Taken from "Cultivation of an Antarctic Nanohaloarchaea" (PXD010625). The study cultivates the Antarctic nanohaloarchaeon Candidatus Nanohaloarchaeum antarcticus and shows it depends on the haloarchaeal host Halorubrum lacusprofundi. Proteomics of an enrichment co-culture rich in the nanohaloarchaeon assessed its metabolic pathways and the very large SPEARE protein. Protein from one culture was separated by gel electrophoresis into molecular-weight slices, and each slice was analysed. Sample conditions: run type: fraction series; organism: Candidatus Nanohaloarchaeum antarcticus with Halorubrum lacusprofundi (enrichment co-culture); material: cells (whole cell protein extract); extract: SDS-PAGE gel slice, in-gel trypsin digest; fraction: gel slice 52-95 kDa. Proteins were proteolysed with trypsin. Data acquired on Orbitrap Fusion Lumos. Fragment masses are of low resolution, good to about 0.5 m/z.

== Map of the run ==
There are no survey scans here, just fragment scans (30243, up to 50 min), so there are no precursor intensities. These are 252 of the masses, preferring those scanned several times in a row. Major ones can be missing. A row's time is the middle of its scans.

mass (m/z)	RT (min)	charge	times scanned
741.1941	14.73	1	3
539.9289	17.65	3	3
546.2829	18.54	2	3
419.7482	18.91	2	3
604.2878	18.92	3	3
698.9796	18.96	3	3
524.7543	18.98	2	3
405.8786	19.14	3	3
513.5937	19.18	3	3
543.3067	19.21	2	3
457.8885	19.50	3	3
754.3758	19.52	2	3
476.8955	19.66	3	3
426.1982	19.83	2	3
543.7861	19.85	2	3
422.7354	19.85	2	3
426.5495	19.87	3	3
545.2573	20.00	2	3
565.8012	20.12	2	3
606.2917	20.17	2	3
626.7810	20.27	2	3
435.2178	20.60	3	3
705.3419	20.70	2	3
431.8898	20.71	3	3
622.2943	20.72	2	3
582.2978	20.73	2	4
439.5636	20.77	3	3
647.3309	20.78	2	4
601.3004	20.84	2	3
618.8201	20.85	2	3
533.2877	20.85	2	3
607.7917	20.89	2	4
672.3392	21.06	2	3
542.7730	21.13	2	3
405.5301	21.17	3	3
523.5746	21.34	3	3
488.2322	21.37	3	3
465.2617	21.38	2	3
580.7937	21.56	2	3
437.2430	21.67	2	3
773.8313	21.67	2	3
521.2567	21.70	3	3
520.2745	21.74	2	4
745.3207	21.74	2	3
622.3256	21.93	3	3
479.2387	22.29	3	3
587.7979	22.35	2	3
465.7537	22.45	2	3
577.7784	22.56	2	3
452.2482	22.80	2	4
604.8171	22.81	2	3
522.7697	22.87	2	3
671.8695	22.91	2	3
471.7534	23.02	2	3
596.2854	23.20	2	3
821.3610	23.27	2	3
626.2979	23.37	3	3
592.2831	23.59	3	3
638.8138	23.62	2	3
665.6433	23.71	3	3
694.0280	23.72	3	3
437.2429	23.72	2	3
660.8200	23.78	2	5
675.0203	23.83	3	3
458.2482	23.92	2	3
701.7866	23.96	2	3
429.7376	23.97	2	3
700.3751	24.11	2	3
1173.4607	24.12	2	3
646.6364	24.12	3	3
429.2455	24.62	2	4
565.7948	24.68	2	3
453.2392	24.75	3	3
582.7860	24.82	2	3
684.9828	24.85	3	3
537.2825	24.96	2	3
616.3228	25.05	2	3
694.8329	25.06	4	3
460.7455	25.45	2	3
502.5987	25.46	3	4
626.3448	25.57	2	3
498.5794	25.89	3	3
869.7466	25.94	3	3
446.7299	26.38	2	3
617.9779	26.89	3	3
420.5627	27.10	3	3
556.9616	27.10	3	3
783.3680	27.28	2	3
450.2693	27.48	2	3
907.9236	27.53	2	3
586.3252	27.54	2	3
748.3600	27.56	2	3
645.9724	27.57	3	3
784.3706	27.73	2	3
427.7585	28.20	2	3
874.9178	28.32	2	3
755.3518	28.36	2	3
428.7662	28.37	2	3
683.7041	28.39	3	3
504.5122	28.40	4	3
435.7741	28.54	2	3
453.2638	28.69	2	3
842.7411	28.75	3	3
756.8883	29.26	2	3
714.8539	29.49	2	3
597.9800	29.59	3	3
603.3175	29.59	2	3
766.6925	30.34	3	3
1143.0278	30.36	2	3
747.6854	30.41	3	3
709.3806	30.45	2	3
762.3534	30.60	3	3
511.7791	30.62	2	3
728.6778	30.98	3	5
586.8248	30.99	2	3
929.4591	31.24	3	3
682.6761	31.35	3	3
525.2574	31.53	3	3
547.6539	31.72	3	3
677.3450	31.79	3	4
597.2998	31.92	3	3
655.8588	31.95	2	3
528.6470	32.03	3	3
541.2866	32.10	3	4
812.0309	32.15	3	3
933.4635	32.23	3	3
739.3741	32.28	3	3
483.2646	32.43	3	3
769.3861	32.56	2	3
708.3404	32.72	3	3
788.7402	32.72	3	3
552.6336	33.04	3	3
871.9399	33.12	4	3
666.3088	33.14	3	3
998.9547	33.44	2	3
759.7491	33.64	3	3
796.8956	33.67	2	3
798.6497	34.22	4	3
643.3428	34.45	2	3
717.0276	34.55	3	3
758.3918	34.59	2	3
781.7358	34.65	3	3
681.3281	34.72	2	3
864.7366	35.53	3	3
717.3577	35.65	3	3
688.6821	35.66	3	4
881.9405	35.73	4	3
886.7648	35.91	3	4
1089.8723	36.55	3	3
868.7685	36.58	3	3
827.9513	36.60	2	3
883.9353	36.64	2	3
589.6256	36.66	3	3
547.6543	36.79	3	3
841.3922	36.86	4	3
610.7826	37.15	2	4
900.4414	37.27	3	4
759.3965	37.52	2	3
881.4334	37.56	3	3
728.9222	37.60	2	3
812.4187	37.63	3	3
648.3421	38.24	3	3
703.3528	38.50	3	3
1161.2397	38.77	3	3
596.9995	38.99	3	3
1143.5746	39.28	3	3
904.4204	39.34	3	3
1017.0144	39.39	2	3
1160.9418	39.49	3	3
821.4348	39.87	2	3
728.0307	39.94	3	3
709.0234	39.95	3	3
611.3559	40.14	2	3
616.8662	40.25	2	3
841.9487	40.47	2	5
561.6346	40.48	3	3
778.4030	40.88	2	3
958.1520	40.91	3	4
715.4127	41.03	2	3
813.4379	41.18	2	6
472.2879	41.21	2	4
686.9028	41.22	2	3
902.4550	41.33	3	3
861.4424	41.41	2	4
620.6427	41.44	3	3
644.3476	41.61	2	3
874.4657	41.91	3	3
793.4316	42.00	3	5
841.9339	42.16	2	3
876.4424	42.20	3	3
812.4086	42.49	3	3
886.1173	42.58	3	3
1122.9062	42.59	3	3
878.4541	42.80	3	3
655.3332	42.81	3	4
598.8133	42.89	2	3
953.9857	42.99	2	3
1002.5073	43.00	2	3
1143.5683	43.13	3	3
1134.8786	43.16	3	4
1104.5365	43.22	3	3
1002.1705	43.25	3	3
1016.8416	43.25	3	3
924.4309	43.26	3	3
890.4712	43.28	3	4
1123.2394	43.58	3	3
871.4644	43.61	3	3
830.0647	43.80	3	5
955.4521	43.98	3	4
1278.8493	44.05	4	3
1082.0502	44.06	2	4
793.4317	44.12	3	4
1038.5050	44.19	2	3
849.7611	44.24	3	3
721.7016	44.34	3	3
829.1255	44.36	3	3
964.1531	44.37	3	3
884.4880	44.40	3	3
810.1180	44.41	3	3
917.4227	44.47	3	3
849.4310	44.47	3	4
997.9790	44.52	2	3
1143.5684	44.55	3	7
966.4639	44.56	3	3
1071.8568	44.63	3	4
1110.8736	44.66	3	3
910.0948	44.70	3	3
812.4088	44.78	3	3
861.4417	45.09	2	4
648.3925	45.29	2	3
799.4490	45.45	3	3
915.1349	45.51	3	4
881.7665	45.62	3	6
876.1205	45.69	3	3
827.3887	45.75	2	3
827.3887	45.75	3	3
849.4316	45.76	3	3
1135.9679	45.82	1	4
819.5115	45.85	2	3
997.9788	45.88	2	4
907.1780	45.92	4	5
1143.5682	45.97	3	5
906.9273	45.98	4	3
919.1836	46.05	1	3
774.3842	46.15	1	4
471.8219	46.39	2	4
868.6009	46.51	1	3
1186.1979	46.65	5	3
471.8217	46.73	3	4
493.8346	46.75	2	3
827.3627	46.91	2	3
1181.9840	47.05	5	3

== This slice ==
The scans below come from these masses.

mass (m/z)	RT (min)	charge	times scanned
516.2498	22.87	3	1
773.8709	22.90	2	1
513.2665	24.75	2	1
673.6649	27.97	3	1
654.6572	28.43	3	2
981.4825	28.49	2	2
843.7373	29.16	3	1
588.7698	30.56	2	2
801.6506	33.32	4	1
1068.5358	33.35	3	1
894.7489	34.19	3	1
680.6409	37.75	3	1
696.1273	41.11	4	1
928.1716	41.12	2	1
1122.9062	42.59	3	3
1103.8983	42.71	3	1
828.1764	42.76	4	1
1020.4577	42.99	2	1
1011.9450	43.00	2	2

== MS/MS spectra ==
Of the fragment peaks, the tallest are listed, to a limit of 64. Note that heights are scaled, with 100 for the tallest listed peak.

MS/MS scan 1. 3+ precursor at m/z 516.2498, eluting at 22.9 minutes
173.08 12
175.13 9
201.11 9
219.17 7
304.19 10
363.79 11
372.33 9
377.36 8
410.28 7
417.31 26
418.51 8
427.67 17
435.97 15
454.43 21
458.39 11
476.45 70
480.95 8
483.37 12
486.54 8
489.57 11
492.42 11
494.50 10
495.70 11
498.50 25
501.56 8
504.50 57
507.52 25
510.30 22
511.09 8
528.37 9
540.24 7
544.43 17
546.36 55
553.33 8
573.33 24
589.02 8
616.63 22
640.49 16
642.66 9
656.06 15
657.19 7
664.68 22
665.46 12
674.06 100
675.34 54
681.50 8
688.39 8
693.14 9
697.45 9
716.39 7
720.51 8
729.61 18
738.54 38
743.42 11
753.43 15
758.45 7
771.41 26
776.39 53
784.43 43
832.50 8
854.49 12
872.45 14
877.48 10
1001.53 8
Peptide call: AEDRTPTTEEIER
Confidence in the match: 0.99
Alternatives: none
Fragment assignments:
173.08 12 a2
175.13 9 y1
201.11 9 b2
219.17 7 unknown
304.19 10 y2
363.79 11 unknown
372.33 9 unknown
377.36 8 b7-H2O^2+
410.28 7 unknown
417.31 26 y3
418.51 8 unknown
427.67 17 unknown
435.97 15 unknown
454.43 21 unknown
458.39 11 unknown
476.45 70 unknown
480.95 8 unknown
483.37 12 unknown
486.54 8 unknown
489.57 11 unknown
492.42 11 b9-H2O^2+
494.50 10 unknown
495.70 11 unknown
498.50 25 unknown
501.56 8 b9^2+
504.50 57 unknown
507.52 25 unknown
510.30 22 precursor-H2O^3+
511.09 8 unknown
528.37 9 unknown
540.24 7 unknown
544.43 17 unknown
546.36 55 y4
553.33 8 unknown
573.33 24 b5
589.02 8 unknown
616.63 22 y10^2+
640.49 16 unknown
642.66 9 unknown
656.06 15 unknown
657.19 7 unknown
664.68 22 unknown
665.46 12 unknown
674.06 100 y11^2+
675.34 54 y5
681.50 8 unknown
688.39 8 unknown
693.14 9 unknown
697.45 9 unknown
716.39 7 unknown
720.51 8 unknown
729.61 18 unknown
738.54 38 y12^2+
743.42 11 unknown
753.43 15 b7-H2O
758.45 7 y6-H2O
771.41 26 b7
776.39 53 y6
784.43 43 unknown
832.50 8 unknown
854.49 12 b8-H2O
872.45 14 b8
877.48 10 y7
1001.53 8 b9

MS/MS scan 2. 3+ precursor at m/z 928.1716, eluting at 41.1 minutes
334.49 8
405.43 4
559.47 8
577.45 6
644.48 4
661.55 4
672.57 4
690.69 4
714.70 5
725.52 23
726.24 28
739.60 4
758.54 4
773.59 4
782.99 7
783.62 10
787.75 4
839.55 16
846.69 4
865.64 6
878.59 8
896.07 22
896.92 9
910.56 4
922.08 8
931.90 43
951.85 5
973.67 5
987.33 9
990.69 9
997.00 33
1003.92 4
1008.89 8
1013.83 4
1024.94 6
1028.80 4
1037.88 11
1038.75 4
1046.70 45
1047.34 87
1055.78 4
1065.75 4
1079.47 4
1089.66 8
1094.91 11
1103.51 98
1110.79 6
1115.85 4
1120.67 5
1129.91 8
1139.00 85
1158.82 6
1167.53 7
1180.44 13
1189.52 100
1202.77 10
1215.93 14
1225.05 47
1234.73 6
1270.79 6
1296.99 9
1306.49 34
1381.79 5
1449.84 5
Peptide call: GIYATALTEALLDAGHEVVGASTPIRR picked at isotope +1
Confidence in the match: 0.99
Alternatives: none
Fragment assignments:
334.49 8 unknown
405.43 4 unknown
559.47 8 unknown
577.45 6 b6
644.48 4 unknown
661.55 4 y12^2+
672.57 4 unknown
690.69 4 unknown
714.70 5 unknown
725.52 23 y14^2+
726.24 28 unknown
739.60 4 unknown
758.54 4 unknown
773.59 4 unknown
782.99 7 y15^2+
783.62 10 unknown
787.75 4 unknown
839.55 16 y16^2+ or y8-H2O
846.69 4 unknown
865.64 6 unknown
878.59 8 unknown
896.07 22 y17^2+
896.92 9 unknown
910.56 4 unknown
922.08 8 precursor-H2O^3+
931.90 43 y18^2+
951.85 5 unknown
973.67 5 unknown
987.33 9 y19-H2O^2+ or y19-NH3^2+
990.69 9 unknown
997.00 33 unknown
1003.92 4 unknown
1008.89 8 unknown
1013.83 4 unknown
1024.94 6 unknown
1028.80 4 unknown
1037.88 11 unknown
1038.75 4 unknown
1046.70 45 y20^2+
1047.34 87 unknown
1055.78 4 y10
1065.75 4 unknown
1079.47 4 unknown
1089.66 8 unknown
1094.91 11 unknown
1103.51 98 y21^2+
1110.79 6 unknown
1115.85 4 unknown
1120.67 5 unknown
1129.91 8 y22-H2O^2+
1139.00 85 y22^2+
1158.82 6 unknown
1167.53 7 unknown
1180.44 13 y23-H2O^2+
1189.52 100 y23^2+
1202.77 10 unknown
1215.93 14 y24-H2O^2+
1225.05 47 y24^2+
1234.73 6 unknown
1270.79 6 unknown
1296.99 9 unknown
1306.49 34 y25^2+
1381.79 5 unknown
1449.84 5 y14

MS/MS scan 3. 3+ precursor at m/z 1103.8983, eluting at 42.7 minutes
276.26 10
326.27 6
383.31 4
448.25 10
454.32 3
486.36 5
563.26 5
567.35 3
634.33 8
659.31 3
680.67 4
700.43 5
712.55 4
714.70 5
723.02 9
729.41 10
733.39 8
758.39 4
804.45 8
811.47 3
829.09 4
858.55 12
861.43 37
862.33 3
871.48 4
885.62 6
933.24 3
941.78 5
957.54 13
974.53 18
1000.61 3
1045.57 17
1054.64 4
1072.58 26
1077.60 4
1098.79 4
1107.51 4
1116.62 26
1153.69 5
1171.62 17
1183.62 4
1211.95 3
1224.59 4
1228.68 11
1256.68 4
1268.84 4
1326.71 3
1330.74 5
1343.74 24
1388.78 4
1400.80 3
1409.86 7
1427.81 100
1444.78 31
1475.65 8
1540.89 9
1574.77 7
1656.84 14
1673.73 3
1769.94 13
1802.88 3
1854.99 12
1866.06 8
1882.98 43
Peptide call: RSELSGVEVDVGDTPDLLPTIAALGAVADGDTR
Confidence in the match: 0.99
Alternatives: none
Fragment assignments:
276.26 10 y2
326.27 6 unknown
383.31 4 unknown
448.25 10 y4
454.32 3 unknown
486.36 5 b4
563.26 5 y5
567.35 3 unknown
634.33 8 y6
659.31 3 unknown
680.67 4 unknown
700.43 5 unknown
712.55 4 unknown
714.70 5 unknown
723.02 9 b14^2+
729.41 10 b7
733.39 8 y7
758.39 4 unknown
804.45 8 y8
811.47 3 unknown
829.09 4 b16^2+
858.55 12 b8
861.43 37 y9
862.33 3 y9 iso1
871.48 4 unknown
885.62 6 unknown
933.24 3 unknown
941.78 5 unknown
957.54 13 b9
974.53 18 y10
1000.61 3 unknown
1045.57 17 y11
1054.64 4 b10-H2O
1072.58 26 b10
1077.60 4 unknown
1098.79 4 unknown
1107.51 4 unknown
1116.62 26 y12
1153.69 5 b11-H2O
1171.62 17 b11
1183.62 4 unknown
1211.95 3 unknown
1224.59 4 unknown
1228.68 11 b12
1256.68 4 unknown
1268.84 4 unknown
1326.71 3 b13-NH3
1330.74 5 y14
1343.74 24 b13
1388.78 4 unknown
1400.80 3 unknown
1409.86 7 y15-H2O
1427.81 100 y15
1444.78 31 b14
1475.65 8 unknown
1540.89 9 y16
1574.77 7 unknown
1656.84 14 b16
1673.73 3 unknown
1769.94 13 b17
1802.88 3 unknown
1854.99 12 a18
1866.06 8 y19
1882.98 43 b18

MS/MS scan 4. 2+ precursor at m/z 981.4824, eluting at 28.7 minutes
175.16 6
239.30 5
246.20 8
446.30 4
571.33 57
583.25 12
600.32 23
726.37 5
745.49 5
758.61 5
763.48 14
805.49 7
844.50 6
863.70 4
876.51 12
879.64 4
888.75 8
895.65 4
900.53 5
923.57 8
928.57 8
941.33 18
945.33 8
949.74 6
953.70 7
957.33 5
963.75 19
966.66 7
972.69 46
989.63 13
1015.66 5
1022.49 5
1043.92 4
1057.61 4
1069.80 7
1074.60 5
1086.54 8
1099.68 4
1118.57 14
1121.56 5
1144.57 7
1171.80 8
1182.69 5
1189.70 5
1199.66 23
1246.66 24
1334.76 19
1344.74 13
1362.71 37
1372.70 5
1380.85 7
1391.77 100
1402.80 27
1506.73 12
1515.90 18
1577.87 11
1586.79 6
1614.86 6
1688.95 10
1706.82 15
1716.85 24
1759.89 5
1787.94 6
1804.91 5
Peptide call: VREADGSEELLYPQEAR
Confidence in the match: 0.99
Alternatives: none
Fragment assignments:
175.16 6 y1
239.30 5 b2-NH3
246.20 8 y2
446.30 4 unknown
571.33 57 b5
583.25 12 y5-NH3
600.32 23 y5
726.37 5 unknown
745.49 5 unknown
758.61 5 unknown
763.48 14 y6
805.49 7 unknown
844.50 6 b8
863.70 4 unknown
876.51 12 y7
879.64 4 unknown
888.75 8 unknown
895.65 4 unknown
900.53 5 unknown
923.57 8 unknown
928.57 8 unknown
941.33 18 unknown
945.33 8 unknown
949.74 6 unknown
953.70 7 unknown
957.33 5 unknown
963.75 19 unknown
966.66 7 unknown
972.69 46 precursor-H2O^2+
989.63 13 y8
1015.66 5 unknown
1022.49 5 unknown
1043.92 4 unknown
1057.61 4 unknown
1069.80 7 unknown
1074.60 5 unknown
1086.54 8 b10
1099.68 4 unknown
1118.57 14 y9
1121.56 5 unknown
1144.57 7 unknown
1171.80 8 unknown
1182.69 5 b11-NH3
1189.70 5 unknown
1199.66 23 b11
1246.66 24 unknown
1334.76 19 y11
1344.74 13 b12-H2O
1362.71 37 b12
1372.70 5 unknown
1380.85 7 unknown
1391.77 100 y12
1402.80 27 unknown
1506.73 12 y13
1515.90 18 unknown
1577.87 11 y14
1586.79 6 unknown
1614.86 6 unknown
1688.95 10 a15 or y15-H2O
1706.82 15 y15
1716.85 24 b15
1759.89 5 a16
1787.94 6 b16
1804.91 5 unknown

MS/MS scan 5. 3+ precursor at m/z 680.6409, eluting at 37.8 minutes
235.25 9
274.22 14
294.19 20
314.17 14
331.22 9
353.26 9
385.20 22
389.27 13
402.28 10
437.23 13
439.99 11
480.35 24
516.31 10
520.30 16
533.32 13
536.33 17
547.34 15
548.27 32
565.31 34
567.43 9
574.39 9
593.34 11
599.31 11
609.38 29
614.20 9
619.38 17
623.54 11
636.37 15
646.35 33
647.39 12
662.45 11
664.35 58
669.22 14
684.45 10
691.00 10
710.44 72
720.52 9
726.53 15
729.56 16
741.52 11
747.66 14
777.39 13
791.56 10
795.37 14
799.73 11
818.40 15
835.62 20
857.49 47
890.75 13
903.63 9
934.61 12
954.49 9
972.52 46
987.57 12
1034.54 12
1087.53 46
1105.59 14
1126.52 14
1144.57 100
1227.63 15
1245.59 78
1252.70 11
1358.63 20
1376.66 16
Peptide call: QAMAYVMTGDDFTESVFK
Confidence in the match: 0.99
Alternatives: none
Fragment assignments:
235.25 9 unknown
274.22 14 unknown
294.19 20 y2
314.17 14 b3-NH3
331.22 9 b3
353.26 9 unknown
385.20 22 b4-NH3
389.27 13 unknown
402.28 10 b4
437.23 13 unknown
439.99 11 unknown
480.35 24 y4
516.31 10 unknown
520.30 16 unknown
533.32 13 unknown
536.33 17 unknown
547.34 15 b5-H2O
548.27 32 b5-NH3
565.31 34 b5
567.43 9 unknown
574.39 9 unknown
593.34 11 unknown
599.31 11 unknown
609.38 29 y5
614.20 9 unknown
619.38 17 unknown
623.54 11 y11^2+
636.37 15 a6
646.35 33 b6-H2O
647.39 12 b6-H2O iso1
662.45 11 unknown
664.35 58 b6
669.22 14 unknown
684.45 10 unknown
691.00 10 unknown
710.44 72 y6
720.52 9 unknown
726.53 15 unknown
729.56 16 y13-H2O^2+
741.52 11 unknown
747.66 14 unknown
777.39 13 b7-H2O
791.56 10 unknown
795.37 14 b7
799.73 11 unknown
818.40 15 unknown
835.62 20 unknown
857.49 47 y7
890.75 13 unknown
903.63 9 unknown
934.61 12 unknown
954.49 9 y8-H2O
972.52 46 y8
987.57 12 unknown
1034.54 12 unknown
1087.53 46 y9
1105.59 14 unknown
1126.52 14 y10-H2O
1144.57 100 y10
1227.63 15 y11-H2O
1245.59 78 y11
1252.70 11 unknown
1358.63 20 y12-H2O
1376.66 16 y12

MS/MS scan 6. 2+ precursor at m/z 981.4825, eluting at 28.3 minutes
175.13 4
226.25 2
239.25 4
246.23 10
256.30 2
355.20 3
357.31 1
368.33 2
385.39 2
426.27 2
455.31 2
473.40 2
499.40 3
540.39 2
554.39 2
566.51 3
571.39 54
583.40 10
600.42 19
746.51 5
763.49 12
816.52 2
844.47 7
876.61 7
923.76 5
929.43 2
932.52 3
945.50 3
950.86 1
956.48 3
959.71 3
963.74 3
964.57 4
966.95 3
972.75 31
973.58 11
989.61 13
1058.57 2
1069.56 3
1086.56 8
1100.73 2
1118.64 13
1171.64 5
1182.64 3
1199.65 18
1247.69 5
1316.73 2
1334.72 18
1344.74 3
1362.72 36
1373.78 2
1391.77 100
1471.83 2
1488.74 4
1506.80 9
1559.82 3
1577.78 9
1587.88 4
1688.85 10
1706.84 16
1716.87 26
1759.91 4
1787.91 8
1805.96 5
The same precursor as scan 4 and at about the same time. Recurring here: scan 4's y7, y8, y9, y11, y12, y13, y14 and y15.
Peptide call: VREADGSEELLYPQEAR
Confidence in the match: 0.99
Alternatives: none
Fragment assignments:
175.13 4 y1
226.25 2 unknown
239.25 4 b2-NH3
246.23 10 y2
256.30 2 b2
355.20 3 unknown
357.31 1 unknown
368.33 2 b3-NH3
385.39 2 b3
426.27 2 unknown
455.31 2 unknown
473.40 2 unknown
499.40 3 unknown
540.39 2 unknown
554.39 2 b5-NH3
566.51 3 unknown
571.39 54 b5
583.40 10 y5-NH3
600.42 19 y5
746.51 5 y6-NH3
763.49 12 y6
816.52 2 unknown
844.47 7 b8
876.61 7 y7
923.76 5 unknown
929.43 2 unknown
932.52 3 unknown
945.50 3 a9
950.86 1 unknown
956.48 3 b9-NH3
959.71 3 unknown
963.74 3 unknown
964.57 4 unknown
966.95 3 unknown
972.75 31 precursor-H2O^2+
973.58 11 unknown
989.61 13 y8
1058.57 2 unknown
1069.56 3 b10-NH3
1086.56 8 b10
1100.73 2 y9-H2O
1118.64 13 y9
1171.64 5 a11
1182.64 3 b11-NH3
1199.65 18 b11
1247.69 5 y10
1316.73 2 y11-H2O
1334.72 18 y11
1344.74 3 b12-H2O
1362.72 36 b12
1373.78 2 y12-H2O
1391.77 100 y12
1471.83 2 unknown
1488.74 4 y13-H2O
1506.80 9 y13
1559.82 3 unknown
1577.78 9 y14
1587.88 4 b14
1688.85 10 y15-H2O or a15
1706.84 16 y15
1716.87 26 b15
1759.91 4 a16
1787.91 8 b16
1805.96 5 unknown

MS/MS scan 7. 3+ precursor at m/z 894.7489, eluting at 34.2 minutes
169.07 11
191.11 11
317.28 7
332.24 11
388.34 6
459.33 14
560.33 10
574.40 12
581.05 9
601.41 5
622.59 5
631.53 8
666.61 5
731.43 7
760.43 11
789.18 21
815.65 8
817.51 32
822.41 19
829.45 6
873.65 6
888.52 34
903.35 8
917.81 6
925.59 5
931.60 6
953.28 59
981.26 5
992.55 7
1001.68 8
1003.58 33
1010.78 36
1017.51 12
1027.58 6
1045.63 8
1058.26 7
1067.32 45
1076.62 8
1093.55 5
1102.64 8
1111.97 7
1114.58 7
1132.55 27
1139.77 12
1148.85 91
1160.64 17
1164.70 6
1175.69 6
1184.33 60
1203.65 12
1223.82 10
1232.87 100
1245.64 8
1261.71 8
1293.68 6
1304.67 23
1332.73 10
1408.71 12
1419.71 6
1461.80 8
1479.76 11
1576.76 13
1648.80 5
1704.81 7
Peptide call: SMPAYLDVRTEDTAEDAGWDAAGIK
Confidence in the match: 0.99
Alternatives: none
Fragment assignments:
169.07 11 unknown
191.11 11 a2
317.28 7 y3
332.24 11 b6^2+
388.34 6 y4
459.33 14 y5
560.33 10 unknown
574.40 12 y6
581.05 9 unknown
601.41 5 unknown
622.59 5 unknown
631.53 8 unknown
666.61 5 unknown
731.43 7 b13-H2O^2+
760.43 11 y7
789.18 21 unknown
815.65 8 unknown
817.51 32 y8
822.41 19 y23^3+
829.45 6 unknown
873.65 6 unknown
888.52 34 y9
903.35 8 y17^2+
917.81 6 unknown
925.59 5 unknown
931.60 6 unknown
953.28 59 y18^2+
981.26 5 unknown
992.55 7 unknown
1001.68 8 y19-H2O^2+
1003.58 33 y10
1010.78 36 y19^2+
1017.51 12 unknown
1027.58 6 unknown
1045.63 8 unknown
1058.26 7 y20-H2O^2+
1067.32 45 y20^2+
1076.62 8 unknown
1093.55 5 unknown
1102.64 8 unknown
1111.97 7 unknown
1114.58 7 y11-H2O
1132.55 27 y11
1139.77 12 y21-H2O^2+ or b21-NH3^2+
1148.85 91 y21^2+
1160.64 17 unknown
1164.70 6 unknown
1175.69 6 unknown
1184.33 60 y22^2+
1203.65 12 y12
1223.82 10 y23-H2O^2+
1232.87 100 y23^2+
1245.64 8 b11-H2O
1261.71 8 unknown
1293.68 6 unknown
1304.67 23 y13
1332.73 10 unknown
1408.71 12 unknown
1419.71 6 y14
1461.80 8 b13-H2O
1479.76 11 b13
1576.76 13 unknown
1648.80 5 unknown
1704.81 7 unknown

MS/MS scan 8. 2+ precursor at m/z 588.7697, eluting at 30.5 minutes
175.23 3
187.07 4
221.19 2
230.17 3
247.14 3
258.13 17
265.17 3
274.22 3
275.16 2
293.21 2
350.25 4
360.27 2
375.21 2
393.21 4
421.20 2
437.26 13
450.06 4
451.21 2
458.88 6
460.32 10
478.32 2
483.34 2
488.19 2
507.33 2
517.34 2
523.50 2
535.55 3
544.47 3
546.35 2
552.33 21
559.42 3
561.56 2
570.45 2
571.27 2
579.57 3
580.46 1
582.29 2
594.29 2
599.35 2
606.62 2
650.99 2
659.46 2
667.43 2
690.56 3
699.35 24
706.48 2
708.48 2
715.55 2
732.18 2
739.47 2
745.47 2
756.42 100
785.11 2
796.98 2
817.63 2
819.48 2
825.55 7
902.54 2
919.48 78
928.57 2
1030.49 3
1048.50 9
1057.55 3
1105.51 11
Peptide call: AGEYGFDYVR
Confidence in the match: 0.99
Alternatives: none
Fragment assignments:
175.23 3 y1
187.07 4 unknown
221.19 2 unknown
230.17 3 a3
247.14 3 unknown
258.13 17 b3
265.17 3 unknown
274.22 3 y2
275.16 2 unknown
293.21 2 unknown
350.25 4 y5^2+
360.27 2 unknown
375.21 2 unknown
393.21 4 a4
421.20 2 b4
437.26 13 y3
450.06 4 unknown
451.21 2 unknown
458.88 6 unknown
460.32 10 y7^2+ or b5-H2O
478.32 2 unknown
483.34 2 unknown
488.19 2 unknown
507.33 2 unknown
517.34 2 unknown
523.50 2 unknown
535.55 3 unknown
544.47 3 unknown
546.35 2 unknown
552.33 21 y4
559.42 3 unknown
561.56 2 unknown
570.45 2 unknown
571.27 2 unknown
579.57 3 unknown
580.46 1 unknown
582.29 2 unknown
594.29 2 unknown
599.35 2 unknown
606.62 2 unknown
650.99 2 unknown
659.46 2 unknown
667.43 2 unknown
690.56 3 unknown
699.35 24 y5
706.48 2 unknown
708.48 2 unknown
715.55 2 unknown
732.18 2 unknown
739.47 2 unknown
745.47 2 unknown
756.42 100 y6
785.11 2 unknown
796.98 2 unknown
817.63 2 unknown
819.48 2 unknown
825.55 7 unknown
902.54 2 unknown
919.48 78 y7
928.57 2 unknown
1030.49 3 y8-H2O
1048.50 9 y8
1057.55 3 unknown
1105.51 11 y9

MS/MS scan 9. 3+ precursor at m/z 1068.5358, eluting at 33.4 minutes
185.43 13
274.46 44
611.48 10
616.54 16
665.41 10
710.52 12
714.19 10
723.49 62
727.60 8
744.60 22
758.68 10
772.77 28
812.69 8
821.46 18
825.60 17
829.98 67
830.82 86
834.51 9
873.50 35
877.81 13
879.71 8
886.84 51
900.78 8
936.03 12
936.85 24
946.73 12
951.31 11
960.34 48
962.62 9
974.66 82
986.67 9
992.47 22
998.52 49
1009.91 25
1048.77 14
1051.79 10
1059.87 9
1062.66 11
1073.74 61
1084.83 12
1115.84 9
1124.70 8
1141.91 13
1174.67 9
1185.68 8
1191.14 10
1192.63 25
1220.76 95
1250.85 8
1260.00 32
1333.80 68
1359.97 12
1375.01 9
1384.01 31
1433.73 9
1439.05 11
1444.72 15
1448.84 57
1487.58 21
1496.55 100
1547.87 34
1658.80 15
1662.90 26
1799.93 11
Peptide call: IVPQTFHVDHTEHDVDIFVTEQGVADVR
Confidence in the match: 0.90
Alternatives: none
Fragment assignments:
185.43 13 unknown
274.46 44 y2
611.48 10 unknown
616.54 16 y6
665.41 10 unknown
710.52 12 unknown
714.19 10 unknown
723.49 62 y19^3+
727.60 8 unknown
744.60 22 y7
758.68 10 unknown
772.77 28 unknown
812.69 8 unknown
821.46 18 unknown
825.60 17 unknown
829.98 67 unknown
830.82 86 unknown
834.51 9 unknown
873.50 35 y8
877.81 13 unknown
879.71 8 unknown
886.84 51 unknown
900.78 8 y16^2+
936.03 12 b16^2+
936.85 24 unknown
946.73 12 unknown
951.31 11 unknown
960.34 48 unknown
962.62 9 unknown
974.66 82 y9
986.67 9 unknown
992.47 22 unknown
998.52 49 unknown
1009.91 25 unknown
1048.77 14 unknown
1051.79 10 unknown
1059.87 9 unknown
1062.66 11 precursor-H2O^3+
1073.74 61 y10
1084.83 12 unknown
1115.84 9 b19^2+
1124.70 8 unknown
1141.91 13 y20^2+
1174.67 9 b10
1185.68 8 unknown
1191.14 10 y21^2+
1192.63 25 unknown
1220.76 95 y11
1250.85 8 y22-H2O^2+
1260.00 32 y22^2+
1333.80 68 y12
1359.97 12 unknown
1375.01 9 y24-H2O^2+
1384.01 31 y24^2+
1433.73 9 unknown
1439.05 11 unknown
1444.72 15 unknown
1448.84 57 y13
1487.58 21 unknown
1496.55 100 y26^2+
1547.87 34 y14
1658.80 15 unknown
1662.90 26 y15
1799.93 11 y16

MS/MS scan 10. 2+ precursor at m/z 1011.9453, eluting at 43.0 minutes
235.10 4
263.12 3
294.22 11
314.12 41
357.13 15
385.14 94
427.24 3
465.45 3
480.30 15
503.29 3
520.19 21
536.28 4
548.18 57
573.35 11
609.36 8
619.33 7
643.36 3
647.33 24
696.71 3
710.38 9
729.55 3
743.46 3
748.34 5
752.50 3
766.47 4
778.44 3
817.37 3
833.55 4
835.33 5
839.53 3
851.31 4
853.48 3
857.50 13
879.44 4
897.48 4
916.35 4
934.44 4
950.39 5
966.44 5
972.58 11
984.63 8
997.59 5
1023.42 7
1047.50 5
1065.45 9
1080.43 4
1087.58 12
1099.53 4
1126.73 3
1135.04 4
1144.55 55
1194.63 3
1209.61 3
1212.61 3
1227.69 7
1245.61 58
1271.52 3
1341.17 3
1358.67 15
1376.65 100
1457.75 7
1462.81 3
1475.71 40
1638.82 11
Compared with scan 5, the neutral mass is about 17.02 Da lighter. Shared peaks include scan 5's y5, y6, y7, y8, y9, y10, y11 and y12. Shifted by that mass: that scan's b3 to 314.12, b4 to 385.14, b5 to 548.18, b6 to 647.33, b7 to 778.44.
Peptide call: [Gln->pyro-Glu]-QAMAYVMTGDDFTESVFK
Confidence in the match: 0.99
Alternatives: none
Fragment assignments:
235.10 4 unknown
263.12 3 unknown
294.22 11 y2
314.12 41 b3
357.13 15 a4
385.14 94 b4
427.24 3 unknown
465.45 3 unknown
480.30 15 y4
503.29 3 unknown
520.19 21 a5
536.28 4 unknown
548.18 57 b5
573.35 11 unknown
609.36 8 y5
619.33 7 a6
643.36 3 unknown
647.33 24 b6
696.71 3 unknown
710.38 9 y6
729.55 3 unknown
743.46 3 unknown
748.34 5 unknown
752.50 3 unknown
766.47 4 unknown
778.44 3 b7
817.37 3 unknown
833.55 4 unknown
835.33 5 unknown
839.53 3 y7-H2O
851.31 4 unknown
853.48 3 unknown
857.50 13 y7
879.44 4 b8
897.48 4 unknown
916.35 4 unknown
934.44 4 unknown
950.39 5 unknown
966.44 5 unknown
972.58 11 y8
984.63 8 unknown
997.59 5 unknown
1023.42 7 a10
1047.50 5 unknown
1065.45 9 unknown
1080.43 4 unknown
1087.58 12 y9
1099.53 4 unknown
1126.73 3 unknown
1135.04 4 unknown
1144.55 55 y10
1194.63 3 unknown
1209.61 3 unknown
1212.61 3 unknown
1227.69 7 y11-H2O
1245.61 58 y11
1271.52 3 unknown
1341.17 3 unknown
1358.67 15 y12-H2O
1376.65 100 y12
1457.75 7 y13-H2O
1462.81 3 unknown
1475.71 40 y13
1638.82 11 y14

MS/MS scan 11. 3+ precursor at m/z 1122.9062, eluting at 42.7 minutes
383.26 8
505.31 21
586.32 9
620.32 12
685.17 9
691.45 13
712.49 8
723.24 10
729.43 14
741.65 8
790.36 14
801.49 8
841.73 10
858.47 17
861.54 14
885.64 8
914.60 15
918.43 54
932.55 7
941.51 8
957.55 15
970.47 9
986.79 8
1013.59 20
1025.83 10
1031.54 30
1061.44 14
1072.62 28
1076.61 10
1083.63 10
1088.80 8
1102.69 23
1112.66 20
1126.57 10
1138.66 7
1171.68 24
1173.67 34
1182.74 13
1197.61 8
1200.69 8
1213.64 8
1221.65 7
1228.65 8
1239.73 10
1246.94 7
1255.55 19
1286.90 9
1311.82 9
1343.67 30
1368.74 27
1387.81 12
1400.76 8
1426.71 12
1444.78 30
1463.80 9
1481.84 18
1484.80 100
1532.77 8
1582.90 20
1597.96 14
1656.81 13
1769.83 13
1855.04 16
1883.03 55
Compared with scan 3, the neutral mass is about 57.02 Da heavier. The peaks in common include scan 3's b11, b12, b13, b14, b14^2+, b16, b17 and b18. Moved by the same mass: that scan's y4 to 505.31, y5 to 620.32, y6 to 691.45, y7 to 790.36, y8 to 861.54.
Peptide call: RSELSGVEVDVGDTPDLLPTIAALGAVADGD[Carbamidomethyl]TR
Confidence in the match: 0.60
Alternatives: RSELSGVEVDVGDTPDLLPTIAALGAVAD[Carbamidomethyl]GDTR 0.10; anything else 0.30
Too few site-determining ions to place the modification firmly.
Fragment assignments for the first candidate:
383.26 8 unknown
505.31 21 y4
586.32 9 b11^2+
620.32 12 y5
685.17 9 unknown
691.45 13 y6
712.49 8 b7-NH3
723.24 10 b14^2+
729.43 14 b7
741.65 8 unknown
790.36 14 y7
801.49 8 unknown
841.73 10 unknown
858.47 17 b8
861.54 14 y8
885.64 8 b17^2+
914.60 15 unknown
918.43 54 y9
932.55 7 unknown
941.51 8 unknown
957.55 15 b9
970.47 9 unknown
986.79 8 unknown
1013.59 20 y10-H2O
1025.83 10 unknown
1031.54 30 y10
1061.44 14 unknown
1072.62 28 b10
1076.61 10 unknown
1083.63 10 unknown
1088.80 8 b21-H2O^2+
1102.69 23 y11
1112.66 20 unknown
1126.57 10 unknown
1138.66 7 unknown
1171.68 24 b11
1173.67 34 y12
1182.74 13 unknown
1197.61 8 unknown
1200.69 8 a12
1213.64 8 unknown
1221.65 7 unknown
1228.65 8 b12
1239.73 10 unknown
1246.94 7 unknown
1255.55 19 y25^2+
1286.90 9 unknown
1311.82 9 unknown
1343.67 30 b13
1368.74 27 unknown
1387.81 12 y14
1400.76 8 unknown
1426.71 12 b14-H2O
1444.78 30 b14
1463.80 9 unknown
1481.84 18 unknown
1484.80 100 y15
1532.77 8 unknown
1582.90 20 unknown
1597.96 14 y16
1656.81 13 b16
1769.83 13 b17
1855.04 16 unknown
1883.03 55 b18

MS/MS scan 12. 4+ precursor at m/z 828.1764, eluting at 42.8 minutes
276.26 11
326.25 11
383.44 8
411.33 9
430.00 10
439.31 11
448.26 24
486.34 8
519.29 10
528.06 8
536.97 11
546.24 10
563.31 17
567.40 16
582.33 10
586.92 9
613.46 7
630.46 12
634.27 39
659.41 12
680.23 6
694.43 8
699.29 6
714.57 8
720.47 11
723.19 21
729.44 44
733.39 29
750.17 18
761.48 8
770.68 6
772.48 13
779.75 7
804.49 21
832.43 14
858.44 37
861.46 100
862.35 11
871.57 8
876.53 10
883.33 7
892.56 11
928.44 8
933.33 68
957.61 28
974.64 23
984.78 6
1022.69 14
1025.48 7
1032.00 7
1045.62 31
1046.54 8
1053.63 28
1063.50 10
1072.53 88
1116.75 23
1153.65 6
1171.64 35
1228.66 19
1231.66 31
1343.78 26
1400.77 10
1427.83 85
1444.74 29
The same neutral mass as scan 3, at another charge and at about the same time. Shared peaks include that scan's y6, y7, y8, y9, y10, y11, y12 and y15.
Peptide call: RSELSGVEVDVGDTPDLLPTIAALGAVADGDTR
Confidence in the match: 0.99
Alternatives: none
Fragment assignments:
276.26 11 y2
326.25 11 unknown
383.44 8 unknown
411.33 9 unknown
430.00 10 b8^2+
439.31 11 unknown
448.26 24 y4
486.34 8 b4
519.29 10 unknown
528.06 8 unknown
536.97 11 b10^2+
546.24 10 y5-NH3
563.31 17 y5
567.40 16 unknown
582.33 10 unknown
586.92 9 unknown
613.46 7 b6-NH3
630.46 12 b6
634.27 39 y6
659.41 12 unknown
680.23 6 unknown
694.43 8 unknown
699.29 6 unknown
714.57 8 y15^2+
720.47 11 unknown
723.19 21 b14^2+
729.44 44 b7
733.39 29 y7
750.17 18 unknown
761.48 8 unknown
770.68 6 unknown
772.48 13 unknown
779.75 7 unknown
804.49 21 y8
832.43 14 unknown
858.44 37 b8
861.46 100 y9
862.35 11 y9 iso1
871.57 8 unknown
876.53 10 unknown
883.33 7 unknown
892.56 11 unknown
928.44 8 unknown
933.33 68 y19^2+ or b18-H2O^2+
957.61 28 b9
974.64 23 y10
984.78 6 unknown
1022.69 14 unknown
1025.48 7 unknown
1032.00 7 b20-H2O^2+
1045.62 31 y11
1046.54 8 y11 iso1
1053.63 28 unknown
1063.50 10 unknown
1072.53 88 b10
1116.75 23 y12
1153.65 6 b11-H2O
1171.64 35 b11
1228.66 19 b12
1231.66 31 unknown
1343.78 26 b13
1400.77 10 unknown
1427.83 85 y15
1444.74 29 b14

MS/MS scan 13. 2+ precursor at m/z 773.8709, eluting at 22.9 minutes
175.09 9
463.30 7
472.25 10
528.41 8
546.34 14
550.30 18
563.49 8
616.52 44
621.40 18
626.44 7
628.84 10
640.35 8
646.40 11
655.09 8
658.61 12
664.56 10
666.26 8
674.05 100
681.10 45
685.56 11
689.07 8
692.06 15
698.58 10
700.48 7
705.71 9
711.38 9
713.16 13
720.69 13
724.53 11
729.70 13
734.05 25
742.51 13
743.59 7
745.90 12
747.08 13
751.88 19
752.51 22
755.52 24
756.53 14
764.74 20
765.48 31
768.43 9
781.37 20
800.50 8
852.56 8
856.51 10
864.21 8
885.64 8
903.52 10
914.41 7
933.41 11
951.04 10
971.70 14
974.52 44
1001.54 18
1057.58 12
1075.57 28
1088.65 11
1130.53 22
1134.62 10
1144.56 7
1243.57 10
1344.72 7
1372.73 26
Same neutral mass as scan 1, in a different charge state and at about the same time. Shared peaks include that scan's b9, y1, y4, y10^2+ and y11^2+.
Peptide call: AEDRTPTTEEIER
Confidence in the match: 0.99
Alternatives: none
Fragment assignments:
175.09 9 y1
463.30 7 unknown
472.25 10 b4
528.41 8 y4-H2O
546.34 14 y4
550.30 18 unknown
563.49 8 unknown
616.52 44 y10^2+
621.40 18 unknown
626.44 7 unknown
628.84 10 unknown
640.35 8 unknown
646.40 11 unknown
655.09 8 unknown
658.61 12 unknown
664.56 10 unknown
666.26 8 unknown
674.05 100 y11^2+
681.10 45 unknown
685.56 11 unknown
689.07 8 unknown
692.06 15 unknown
698.58 10 unknown
700.48 7 unknown
705.71 9 unknown
711.38 9 unknown
713.16 13 unknown
720.69 13 unknown
724.53 11 unknown
729.70 13 unknown
734.05 25 unknown
742.51 13 unknown
743.59 7 unknown
745.90 12 unknown
747.08 13 unknown
751.88 19 unknown
752.51 22 unknown
755.52 24 unknown
756.53 14 unknown
764.74 20 precursor-H2O^2+
765.48 31 unknown
768.43 9 unknown
781.37 20 unknown
800.50 8 unknown
852.56 8 unknown
856.51 10 unknown
864.21 8 unknown
885.64 8 unknown
903.52 10 unknown
914.41 7 unknown
933.41 11 unknown
951.04 10 unknown
971.70 14 unknown
974.52 44 y8
1001.54 18 b9
1057.58 12 y9-H2O
1075.57 28 y9
1088.65 11 unknown
1130.53 22 b10
1134.62 10 unknown
1144.56 7 unknown
1243.57 10 b11
1344.72 7 a12
1372.73 26 b12

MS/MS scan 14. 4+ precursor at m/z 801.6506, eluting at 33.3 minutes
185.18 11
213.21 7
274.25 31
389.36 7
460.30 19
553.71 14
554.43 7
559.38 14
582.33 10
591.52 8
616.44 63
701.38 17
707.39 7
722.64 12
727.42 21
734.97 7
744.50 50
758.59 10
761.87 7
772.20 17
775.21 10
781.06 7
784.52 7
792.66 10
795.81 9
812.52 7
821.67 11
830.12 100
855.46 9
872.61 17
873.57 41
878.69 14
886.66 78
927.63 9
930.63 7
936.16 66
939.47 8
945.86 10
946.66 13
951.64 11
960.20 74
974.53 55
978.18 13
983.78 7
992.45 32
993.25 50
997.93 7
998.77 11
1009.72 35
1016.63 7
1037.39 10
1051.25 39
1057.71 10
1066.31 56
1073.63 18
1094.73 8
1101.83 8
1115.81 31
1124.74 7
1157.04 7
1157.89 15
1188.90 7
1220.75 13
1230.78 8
The same neutral mass as scan 9, at another charge and at about the same time. Shared peaks include that scan's b19^2+, y2, y6, y7, y8, y9, y10 and y11.
Peptide call: IVPQTFHVDHTEHDVDIFVTEQGVADVR
Confidence in the match: 0.99
Alternatives: none
Fragment assignments:
185.18 11 a2
213.21 7 b2
274.25 31 y2
389.36 7 y3
460.30 19 y4
553.71 14 unknown
554.43 7 unknown
559.38 14 y5
582.33 10 unknown
591.52 8 unknown
616.44 63 y6
701.38 17 unknown
707.39 7 unknown
722.64 12 unknown
727.42 21 y7-NH3
734.97 7 unknown
744.50 50 y7
758.59 10 unknown
761.87 7 unknown
772.20 17 unknown
775.21 10 unknown
781.06 7 unknown
784.52 7 unknown
792.66 10 unknown
795.81 9 unknown
812.52 7 unknown
821.67 11 unknown
830.12 100 unknown
855.46 9 y8-H2O
872.61 17 unknown
873.57 41 y8
878.69 14 b15^2+
886.66 78 unknown
927.63 9 unknown
930.63 7 unknown
936.16 66 b16^2+
939.47 8 b25^3+
945.86 10 unknown
946.66 13 unknown
951.64 11 unknown
960.20 74 unknown
974.53 55 y9
978.18 13 unknown
983.78 7 b17-H2O^2+
992.45 32 b17^2+
993.25 50 unknown
997.93 7 y26^3+
998.77 11 unknown
1009.72 35 unknown
1016.63 7 unknown
1037.39 10 unknown
1051.25 39 unknown
1057.71 10 unknown
1066.31 56 b18^2+
1073.63 18 y10
1094.73 8 unknown
1101.83 8 unknown
1115.81 31 b19^2+
1124.74 7 unknown
1157.04 7 b20-H2O^2+
1157.89 15 unknown
1188.90 7 unknown
1220.75 13 y11
1230.78 8 b21^2+

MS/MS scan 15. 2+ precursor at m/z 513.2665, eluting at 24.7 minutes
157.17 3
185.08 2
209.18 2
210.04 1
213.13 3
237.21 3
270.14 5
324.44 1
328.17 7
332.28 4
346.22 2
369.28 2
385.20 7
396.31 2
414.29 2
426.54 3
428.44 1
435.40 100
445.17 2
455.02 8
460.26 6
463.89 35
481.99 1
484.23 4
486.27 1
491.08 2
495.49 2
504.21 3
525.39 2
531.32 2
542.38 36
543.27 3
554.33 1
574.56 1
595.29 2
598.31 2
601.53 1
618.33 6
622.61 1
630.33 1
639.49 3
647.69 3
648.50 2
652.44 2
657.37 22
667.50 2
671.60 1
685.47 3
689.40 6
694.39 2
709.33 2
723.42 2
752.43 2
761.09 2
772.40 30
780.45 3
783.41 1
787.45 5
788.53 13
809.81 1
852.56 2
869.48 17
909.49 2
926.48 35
Peptide call: VGPDDPINAK
Confidence in the match: 0.99
Alternatives: none
Fragment assignments:
157.17 3 b2
185.08 2 unknown
209.18 2 unknown
210.04 1 unknown
213.13 3 unknown
237.21 3 unknown
270.14 5 unknown
324.44 1 unknown
328.17 7 unknown
332.28 4 y3
346.22 2 unknown
369.28 2 unknown
385.20 7 unknown
396.31 2 unknown
414.29 2 unknown
426.54 3 unknown
428.44 1 unknown
435.40 100 y8^2+
445.17 2 unknown
455.02 8 unknown
460.26 6 unknown
463.89 35 y9^2+
481.99 1 unknown
484.23 4 b5
486.27 1 unknown
491.08 2 unknown
495.49 2 unknown
504.21 3 unknown
525.39 2 unknown
531.32 2 unknown
542.38 36 y5
543.27 3 y5 iso1
554.33 1 unknown
574.56 1 unknown
595.29 2 unknown
598.31 2 unknown
601.53 1 unknown
618.33 6 unknown
622.61 1 unknown
630.33 1 unknown
639.49 3 unknown
647.69 3 unknown
648.50 2 unknown
652.44 2 unknown
657.37 22 y6
667.50 2 unknown
671.60 1 unknown
685.47 3 unknown
689.40 6 unknown
694.39 2 unknown
709.33 2 unknown
723.42 2 unknown
752.43 2 unknown
761.09 2 unknown
772.40 30 y7
780.45 3 a8
783.41 1 unknown
787.45 5 unknown
788.53 13 unknown
809.81 1 unknown
852.56 2 unknown
869.48 17 y8
909.49 2 y9-NH3
926.48 35 y9

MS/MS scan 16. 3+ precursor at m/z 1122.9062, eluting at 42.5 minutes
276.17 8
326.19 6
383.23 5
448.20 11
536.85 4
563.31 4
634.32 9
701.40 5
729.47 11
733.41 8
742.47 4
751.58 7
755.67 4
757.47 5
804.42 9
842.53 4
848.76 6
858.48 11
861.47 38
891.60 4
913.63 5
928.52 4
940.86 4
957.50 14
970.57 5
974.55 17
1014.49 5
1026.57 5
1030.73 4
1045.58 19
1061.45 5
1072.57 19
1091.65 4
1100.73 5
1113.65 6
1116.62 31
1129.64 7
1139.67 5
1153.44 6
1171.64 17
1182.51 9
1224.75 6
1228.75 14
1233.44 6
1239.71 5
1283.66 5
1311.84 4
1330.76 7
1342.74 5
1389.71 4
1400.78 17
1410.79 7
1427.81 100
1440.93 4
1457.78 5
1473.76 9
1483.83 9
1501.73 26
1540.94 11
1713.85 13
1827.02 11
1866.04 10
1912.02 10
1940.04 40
Against scan 12, this peptide measures about 57.02 Da heavier. The peaks in common include scan 12's y6, y7, y8, y9, y10, y11, y12 and y15. Shifted by that mass, divided by the ion's charge: that scan's b13 to 1400.78, b14 to 1501.73, b14^2+ to 751.58.
Peptide call: RSELSGVEVDVGD[Carbamidomethyl]TPDLLPTIAALGAVADGDTR
Confidence in the match: 0.90
Alternatives: none
Fragment assignments:
276.17 8 y2
326.19 6 unknown
383.23 5 unknown
448.20 11 y4
536.85 4 b10^2+
563.31 4 y5
634.32 9 y6
701.40 5 unknown
729.47 11 b7
733.41 8 y7
742.47 4 unknown
751.58 7 b14^2+
755.67 4 unknown
757.47 5 unknown
804.42 9 y8
842.53 4 unknown
848.76 6 unknown
858.48 11 b8
861.47 38 y9
891.60 4 unknown
913.63 5 unknown
928.52 4 unknown
940.86 4 unknown
957.50 14 b9 or y10-NH3
970.57 5 b18^2+
974.55 17 y10
1014.49 5 unknown
1026.57 5 unknown
1030.73 4 unknown
1045.58 19 y11
1061.45 5 unknown
1072.57 19 b10
1091.65 4 unknown
1100.73 5 unknown
1113.65 6 unknown
1116.62 31 y12
1129.64 7 unknown
1139.67 5 unknown
1153.44 6 unknown
1171.64 17 b11
1182.51 9 unknown
1224.75 6 unknown
1228.75 14 b12
1233.44 6 unknown
1239.71 5 unknown
1283.66 5 unknown
1311.84 4 unknown
1330.76 7 y14
1342.74 5 unknown
1389.71 4 unknown
1400.78 17 b13
1410.79 7 y15-NH3
1427.81 100 y15
1440.93 4 unknown
1457.78 5 unknown
1473.76 9 a14
1483.83 9 b14-H2O
1501.73 26 b14
1540.94 11 y16
1713.85 13 b16
1827.02 11 b17
1866.04 10 y19
1912.02 10 a18
1940.04 40 b18

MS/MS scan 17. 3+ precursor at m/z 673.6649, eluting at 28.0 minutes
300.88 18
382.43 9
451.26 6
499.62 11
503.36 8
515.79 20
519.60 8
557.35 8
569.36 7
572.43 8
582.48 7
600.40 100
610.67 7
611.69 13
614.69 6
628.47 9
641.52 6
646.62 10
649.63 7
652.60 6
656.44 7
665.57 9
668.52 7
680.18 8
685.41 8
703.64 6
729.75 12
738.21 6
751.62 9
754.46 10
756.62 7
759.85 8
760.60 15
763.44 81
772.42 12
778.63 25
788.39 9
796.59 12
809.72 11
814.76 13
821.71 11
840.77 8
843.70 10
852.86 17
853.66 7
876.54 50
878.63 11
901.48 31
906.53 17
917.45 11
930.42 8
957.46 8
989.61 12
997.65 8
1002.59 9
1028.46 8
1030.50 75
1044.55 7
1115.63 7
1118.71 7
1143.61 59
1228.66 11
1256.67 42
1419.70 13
Peptide call: [Carbamidomethyl]-VREADGSEELLYPQEAR
Confidence in the match: 0.25
Alternatives: VREAD[Carbamidomethyl]GSEELLYPQEAR 0.25; VRE[Carbamidomethyl]ADGSEELLYPQEAR 0.15; anything else 0.35
Too few site-determining ions to place the modification firmly.
Fragment assignments for the first candidate:
300.88 18 y5^2+
382.43 9 y6^2+
451.26 6 b8^2+
499.62 11 unknown
503.36 8 y4
515.79 20 b9^2+
519.60 8 unknown
557.35 8 unknown
569.36 7 unknown
572.43 8 b10^2+
582.48 7 y5-H2O
600.40 100 y5
610.67 7 unknown
611.69 13 unknown
614.69 6 unknown
628.47 9 b5
641.52 6 unknown
646.62 10 unknown
649.63 7 unknown
652.60 6 unknown
656.44 7 unknown
665.57 9 unknown
668.52 7 unknown
680.18 8 unknown
685.41 8 b6
703.64 6 unknown
729.75 12 unknown
738.21 6 unknown
751.62 9 unknown
754.46 10 unknown
756.62 7 unknown
759.85 8 unknown
760.60 15 unknown
763.44 81 y6
772.42 12 b7
778.63 25 unknown
788.39 9 unknown
796.59 12 unknown
809.72 11 unknown
814.76 13 unknown
821.71 11 unknown
840.77 8 unknown
843.70 10 unknown
852.86 17 unknown
853.66 7 unknown
876.54 50 y7
878.63 11 b15-H2O^2+
901.48 31 b8
906.53 17 unknown
917.45 11 unknown
930.42 8 unknown
957.46 8 unknown
989.61 12 y8
997.65 8 unknown
1002.59 9 unknown
1028.46 8 unknown
1030.50 75 b9
1044.55 7 unknown
1115.63 7 unknown
1118.71 7 y9
1143.61 59 b10
1228.66 11 unknown
1256.67 42 b11
1419.70 13 b12

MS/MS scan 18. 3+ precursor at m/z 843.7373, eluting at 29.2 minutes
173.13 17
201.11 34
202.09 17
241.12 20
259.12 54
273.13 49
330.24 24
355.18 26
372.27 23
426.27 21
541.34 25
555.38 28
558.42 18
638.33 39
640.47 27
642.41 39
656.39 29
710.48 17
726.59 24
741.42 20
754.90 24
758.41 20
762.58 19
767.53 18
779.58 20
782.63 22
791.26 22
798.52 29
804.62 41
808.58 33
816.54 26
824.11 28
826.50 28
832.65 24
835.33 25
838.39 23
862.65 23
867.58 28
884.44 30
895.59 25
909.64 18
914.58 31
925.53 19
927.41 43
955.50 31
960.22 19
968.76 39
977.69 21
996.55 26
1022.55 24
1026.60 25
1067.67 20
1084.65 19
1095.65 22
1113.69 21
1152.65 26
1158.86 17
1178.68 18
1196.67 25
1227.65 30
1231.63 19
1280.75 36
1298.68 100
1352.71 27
Peptide call: SNAVEGVTGVKANAPGAEAETVEAEE
Confidence in the match: 0.99
Alternatives: none
Fragment assignments:
173.13 17 unknown
201.11 34 unknown
202.09 17 unknown
241.12 20 unknown
259.12 54 y2-H2O
273.13 49 b3
330.24 24 unknown
355.18 26 b4-NH3
372.27 23 b4
426.27 21 unknown
541.34 25 b6-NH3
555.38 28 unknown
558.42 18 unknown
638.33 39 unknown
640.47 27 unknown
642.41 39 unknown
656.39 29 unknown
710.48 17 unknown
726.59 24 unknown
741.42 20 b8-NH3
754.90 24 unknown
758.41 20 b8
762.58 19 b17^2+
767.53 18 unknown
779.58 20 unknown
782.63 22 unknown
791.26 22 unknown
798.52 29 unknown
804.62 41 unknown
808.58 33 y16^2+
816.54 26 unknown
824.11 28 unknown
826.50 28 unknown
832.65 24 unknown
835.33 25 unknown
838.39 23 unknown
862.65 23 b19^2+
867.58 28 unknown
884.44 30 unknown
895.59 25 unknown
909.64 18 unknown
914.58 31 b10
925.53 19 unknown
927.41 43 b20^2+
955.50 31 unknown
960.22 19 unknown
968.76 39 b21-H2O^2+
977.69 21 b21^2+ or y20-H2O^2+
996.55 26 unknown
1022.55 24 unknown
1026.60 25 unknown
1067.67 20 unknown
1084.65 19 unknown
1095.65 22 b12-H2O
1113.69 21 b12
1152.65 26 unknown
1158.86 17 unknown
1178.68 18 unknown
1196.67 25 unknown
1227.65 30 b13
1231.63 19 y12
1280.75 36 unknown
1298.68 100 b14
1352.71 27 unknown

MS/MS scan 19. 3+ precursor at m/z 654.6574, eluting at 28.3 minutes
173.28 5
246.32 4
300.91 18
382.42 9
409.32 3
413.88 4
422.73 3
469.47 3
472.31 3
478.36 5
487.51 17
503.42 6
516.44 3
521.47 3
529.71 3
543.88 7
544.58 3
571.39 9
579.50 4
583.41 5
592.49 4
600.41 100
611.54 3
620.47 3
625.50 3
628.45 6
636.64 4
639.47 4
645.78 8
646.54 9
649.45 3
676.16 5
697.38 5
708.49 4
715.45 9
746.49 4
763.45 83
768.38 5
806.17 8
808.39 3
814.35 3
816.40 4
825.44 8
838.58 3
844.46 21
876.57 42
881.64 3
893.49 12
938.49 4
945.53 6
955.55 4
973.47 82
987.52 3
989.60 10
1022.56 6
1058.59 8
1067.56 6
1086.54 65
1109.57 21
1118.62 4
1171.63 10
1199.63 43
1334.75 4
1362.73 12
The same neutral mass as scan 6, at another charge and at about the same time. Shared peaks include scan 6's b12, y2, y5, y6, y7, y8, y9 and y11.
Peptide call: VREADGSEELLYPQEAR
Confidence in the match: 0.99
Alternatives: none
Fragment assignments:
173.28 5 unknown
246.32 4 y2
300.91 18 y5^2+
382.42 9 y6^2+
409.32 3 unknown
413.88 4 unknown
422.73 3 b8^2+
469.47 3 unknown
472.31 3 unknown
478.36 5 b9-H2O^2+
487.51 17 b9^2+
503.42 6 y4
516.44 3 unknown
521.47 3 unknown
529.71 3 unknown
543.88 7 b10^2+
544.58 3 unknown
571.39 9 b5
579.50 4 unknown
583.41 5 y5-NH3
592.49 4 unknown
600.41 100 y5
611.54 3 unknown
620.47 3 unknown
625.50 3 unknown
628.45 6 b6
636.64 4 unknown
639.47 4 unknown
645.78 8 unknown
646.54 9 unknown
649.45 3 unknown
676.16 5 unknown
697.38 5 b7-H2O
708.49 4 unknown
715.45 9 b7
746.49 4 y6-NH3
763.45 83 y6
768.38 5 unknown
806.17 8 unknown
808.39 3 unknown
814.35 3 unknown
816.40 4 unknown
825.44 8 unknown
838.58 3 unknown
844.46 21 b8
876.57 42 y7
881.64 3 unknown
893.49 12 unknown
938.49 4 unknown
945.53 6 unknown
955.55 4 b9-H2O
973.47 82 b9
987.52 3 unknown
989.60 10 y8
1022.56 6 unknown
1058.59 8 unknown
1067.56 6 unknown
1086.54 65 b10
1109.57 21 unknown
1118.62 4 y9
1171.63 10 a11
1199.63 43 b11
1334.75 4 y11
1362.73 12 b12

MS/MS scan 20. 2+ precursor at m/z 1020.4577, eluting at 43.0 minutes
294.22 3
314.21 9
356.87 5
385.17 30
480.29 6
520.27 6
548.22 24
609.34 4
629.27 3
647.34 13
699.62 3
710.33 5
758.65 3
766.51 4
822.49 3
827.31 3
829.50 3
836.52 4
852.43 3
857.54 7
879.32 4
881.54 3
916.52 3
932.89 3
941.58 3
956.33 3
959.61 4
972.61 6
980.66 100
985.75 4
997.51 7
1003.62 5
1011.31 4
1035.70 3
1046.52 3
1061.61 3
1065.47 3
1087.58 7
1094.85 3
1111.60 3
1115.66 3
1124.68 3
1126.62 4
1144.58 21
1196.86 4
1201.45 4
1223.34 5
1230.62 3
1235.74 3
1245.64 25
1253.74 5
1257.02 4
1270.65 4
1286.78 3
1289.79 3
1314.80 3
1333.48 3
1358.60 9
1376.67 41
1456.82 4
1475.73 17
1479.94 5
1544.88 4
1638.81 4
Same neutral mass as scan 5, at another charge, but 5 min later. Recurring here: scan 5's y5, y6, y7, y8, y9, y10, y11 and y12.
Peptide call: QAMAYVMTGDDFTESVFK
Confidence in the match: 0.99
Alternatives: none
Fragment assignments:
294.22 3 y2
314.21 9 b3-NH3
356.87 5 unknown
385.17 30 b4-NH3
480.29 6 y4
520.27 6 unknown
548.22 24 b5-NH3
609.34 4 y5
629.27 3 unknown
647.34 13 b6-NH3
699.62 3 unknown
710.33 5 y6
758.65 3 unknown
766.51 4 unknown
822.49 3 unknown
827.31 3 unknown
829.50 3 unknown
836.52 4 unknown
852.43 3 unknown
857.54 7 y7
879.32 4 unknown
881.54 3 unknown
916.52 3 unknown
932.89 3 unknown
941.58 3 unknown
956.33 3 unknown
959.61 4 unknown
972.61 6 y8
980.66 100 unknown
985.75 4 unknown
997.51 7 unknown
1003.62 5 unknown
1011.31 4 unknown
1035.70 3 unknown
1046.52 3 unknown
1061.61 3 unknown
1065.47 3 unknown
1087.58 7 y9
1094.85 3 unknown
1111.60 3 unknown
1115.66 3 unknown
1124.68 3 unknown
1126.62 4 y10-H2O
1144.58 21 y10
1196.86 4 unknown
1201.45 4 unknown
1223.34 5 unknown
1230.62 3 unknown
1235.74 3 unknown
1245.64 25 y11
1253.74 5 unknown
1257.02 4 unknown
1270.65 4 unknown
1286.78 3 unknown
1289.79 3 unknown
1314.80 3 unknown
1333.48 3 unknown
1358.60 9 y12-H2O
1376.67 41 y12
1456.82 4 unknown
1475.73 17 y13
1479.94 5 unknown
1544.88 4 unknown
1638.81 4 y14

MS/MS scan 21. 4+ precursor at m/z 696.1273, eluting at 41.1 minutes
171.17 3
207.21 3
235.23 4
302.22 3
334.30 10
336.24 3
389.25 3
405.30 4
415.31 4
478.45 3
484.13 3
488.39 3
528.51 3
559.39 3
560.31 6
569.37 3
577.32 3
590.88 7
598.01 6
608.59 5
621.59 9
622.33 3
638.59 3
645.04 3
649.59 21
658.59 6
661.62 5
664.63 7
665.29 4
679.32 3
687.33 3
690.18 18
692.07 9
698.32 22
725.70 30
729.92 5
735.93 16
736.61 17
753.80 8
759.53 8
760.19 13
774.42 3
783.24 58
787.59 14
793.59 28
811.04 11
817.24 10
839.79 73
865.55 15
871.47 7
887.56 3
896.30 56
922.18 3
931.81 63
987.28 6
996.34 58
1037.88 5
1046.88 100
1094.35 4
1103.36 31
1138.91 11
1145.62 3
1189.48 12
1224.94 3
Peptide call: GIYATALTEALLDAGHEVVGASTPIRR
Confidence in the match: 0.99
Alternatives: none
Fragment assignments:
171.17 3 b2
207.21 3 unknown
235.23 4 unknown
302.22 3 unknown
334.30 10 b3
336.24 3 unknown
389.25 3 unknown
405.30 4 b4
415.31 4 unknown
478.45 3 unknown
484.13 3 unknown
488.39 3 unknown
528.51 3 y10^2+
559.39 3 unknown
560.31 6 unknown
569.37 3 unknown
577.32 3 b6
590.88 7 unknown
598.01 6 unknown
608.59 5 unknown
621.59 9 y18^3+
622.33 3 unknown
638.59 3 unknown
645.04 3 unknown
649.59 21 unknown
658.59 6 unknown
661.62 5 unknown
664.63 7 unknown
665.29 4 unknown
679.32 3 unknown
687.33 3 unknown
690.18 18 y13^2+ or b7
692.07 9 unknown
698.32 22 y20^3+
725.70 30 y14^2+
729.92 5 unknown
735.93 16 y21^3+
736.61 17 unknown
753.80 8 unknown
759.53 8 unknown
760.19 13 unknown
774.42 3 unknown
783.24 58 y15^2+
787.59 14 unknown
793.59 28 y23^3+
811.04 11 y24-H2O^3+
817.24 10 y24^3+
839.79 73 y16^2+
865.55 15 unknown
871.47 7 unknown
887.56 3 unknown
896.30 56 y17^2+
922.18 3 unknown
931.81 63 y18^2+
987.28 6 unknown
996.34 58 y19^2+
1037.88 5 unknown
1046.88 100 y20^2+
1094.35 4 unknown
1103.36 31 y21^2+
1138.91 11 y22^2+
1145.62 3 unknown
1189.48 12 y23^2+
1224.94 3 y24^2+

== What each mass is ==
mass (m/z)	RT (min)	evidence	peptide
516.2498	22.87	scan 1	AEDRTPTTEEIER
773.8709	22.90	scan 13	AEDRTPTTEEIER
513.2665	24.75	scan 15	VGPDDPINAK
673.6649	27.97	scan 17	[Carbamidomethyl]-VREADGSEELLYPQEAR (only a guess)
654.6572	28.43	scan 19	VREADGSEELLYPQEAR
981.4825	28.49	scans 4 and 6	VREADGSEELLYPQEAR
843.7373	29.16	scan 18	SNAVEGVTGVKANAPGAEAETVEAEE
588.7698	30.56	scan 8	AGEYGFDYVR
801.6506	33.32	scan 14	IVPQTFHVDHTEHDVDIFVTEQGVADVR
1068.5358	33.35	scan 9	IVPQTFHVDHTEHDVDIFVTEQGVADVR
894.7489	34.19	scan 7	SMPAYLDVRTEDTAEDAGWDAAGIK
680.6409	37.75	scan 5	QAMAYVMTGDDFTESVFK
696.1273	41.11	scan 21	GIYATALTEALLDAGHEVVGASTPIRR
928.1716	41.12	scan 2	GIYATALTEALLDAGHEVVGASTPIRR picked at isotope +1
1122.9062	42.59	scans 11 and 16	RSELSGVEVDVGD[Carbamidomethyl]TPDLLPTIAALGAVADGDTR
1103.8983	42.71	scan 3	RSELSGVEVDVGDTPDLLPTIAALGAVADGDTR
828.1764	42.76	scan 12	RSELSGVEVDVGDTPDLLPTIAALGAVADGDTR
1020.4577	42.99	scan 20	QAMAYVMTGDDFTESVFK
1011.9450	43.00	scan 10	[Gln->pyro-Glu]-QAMAYVMTGDDFTESVFK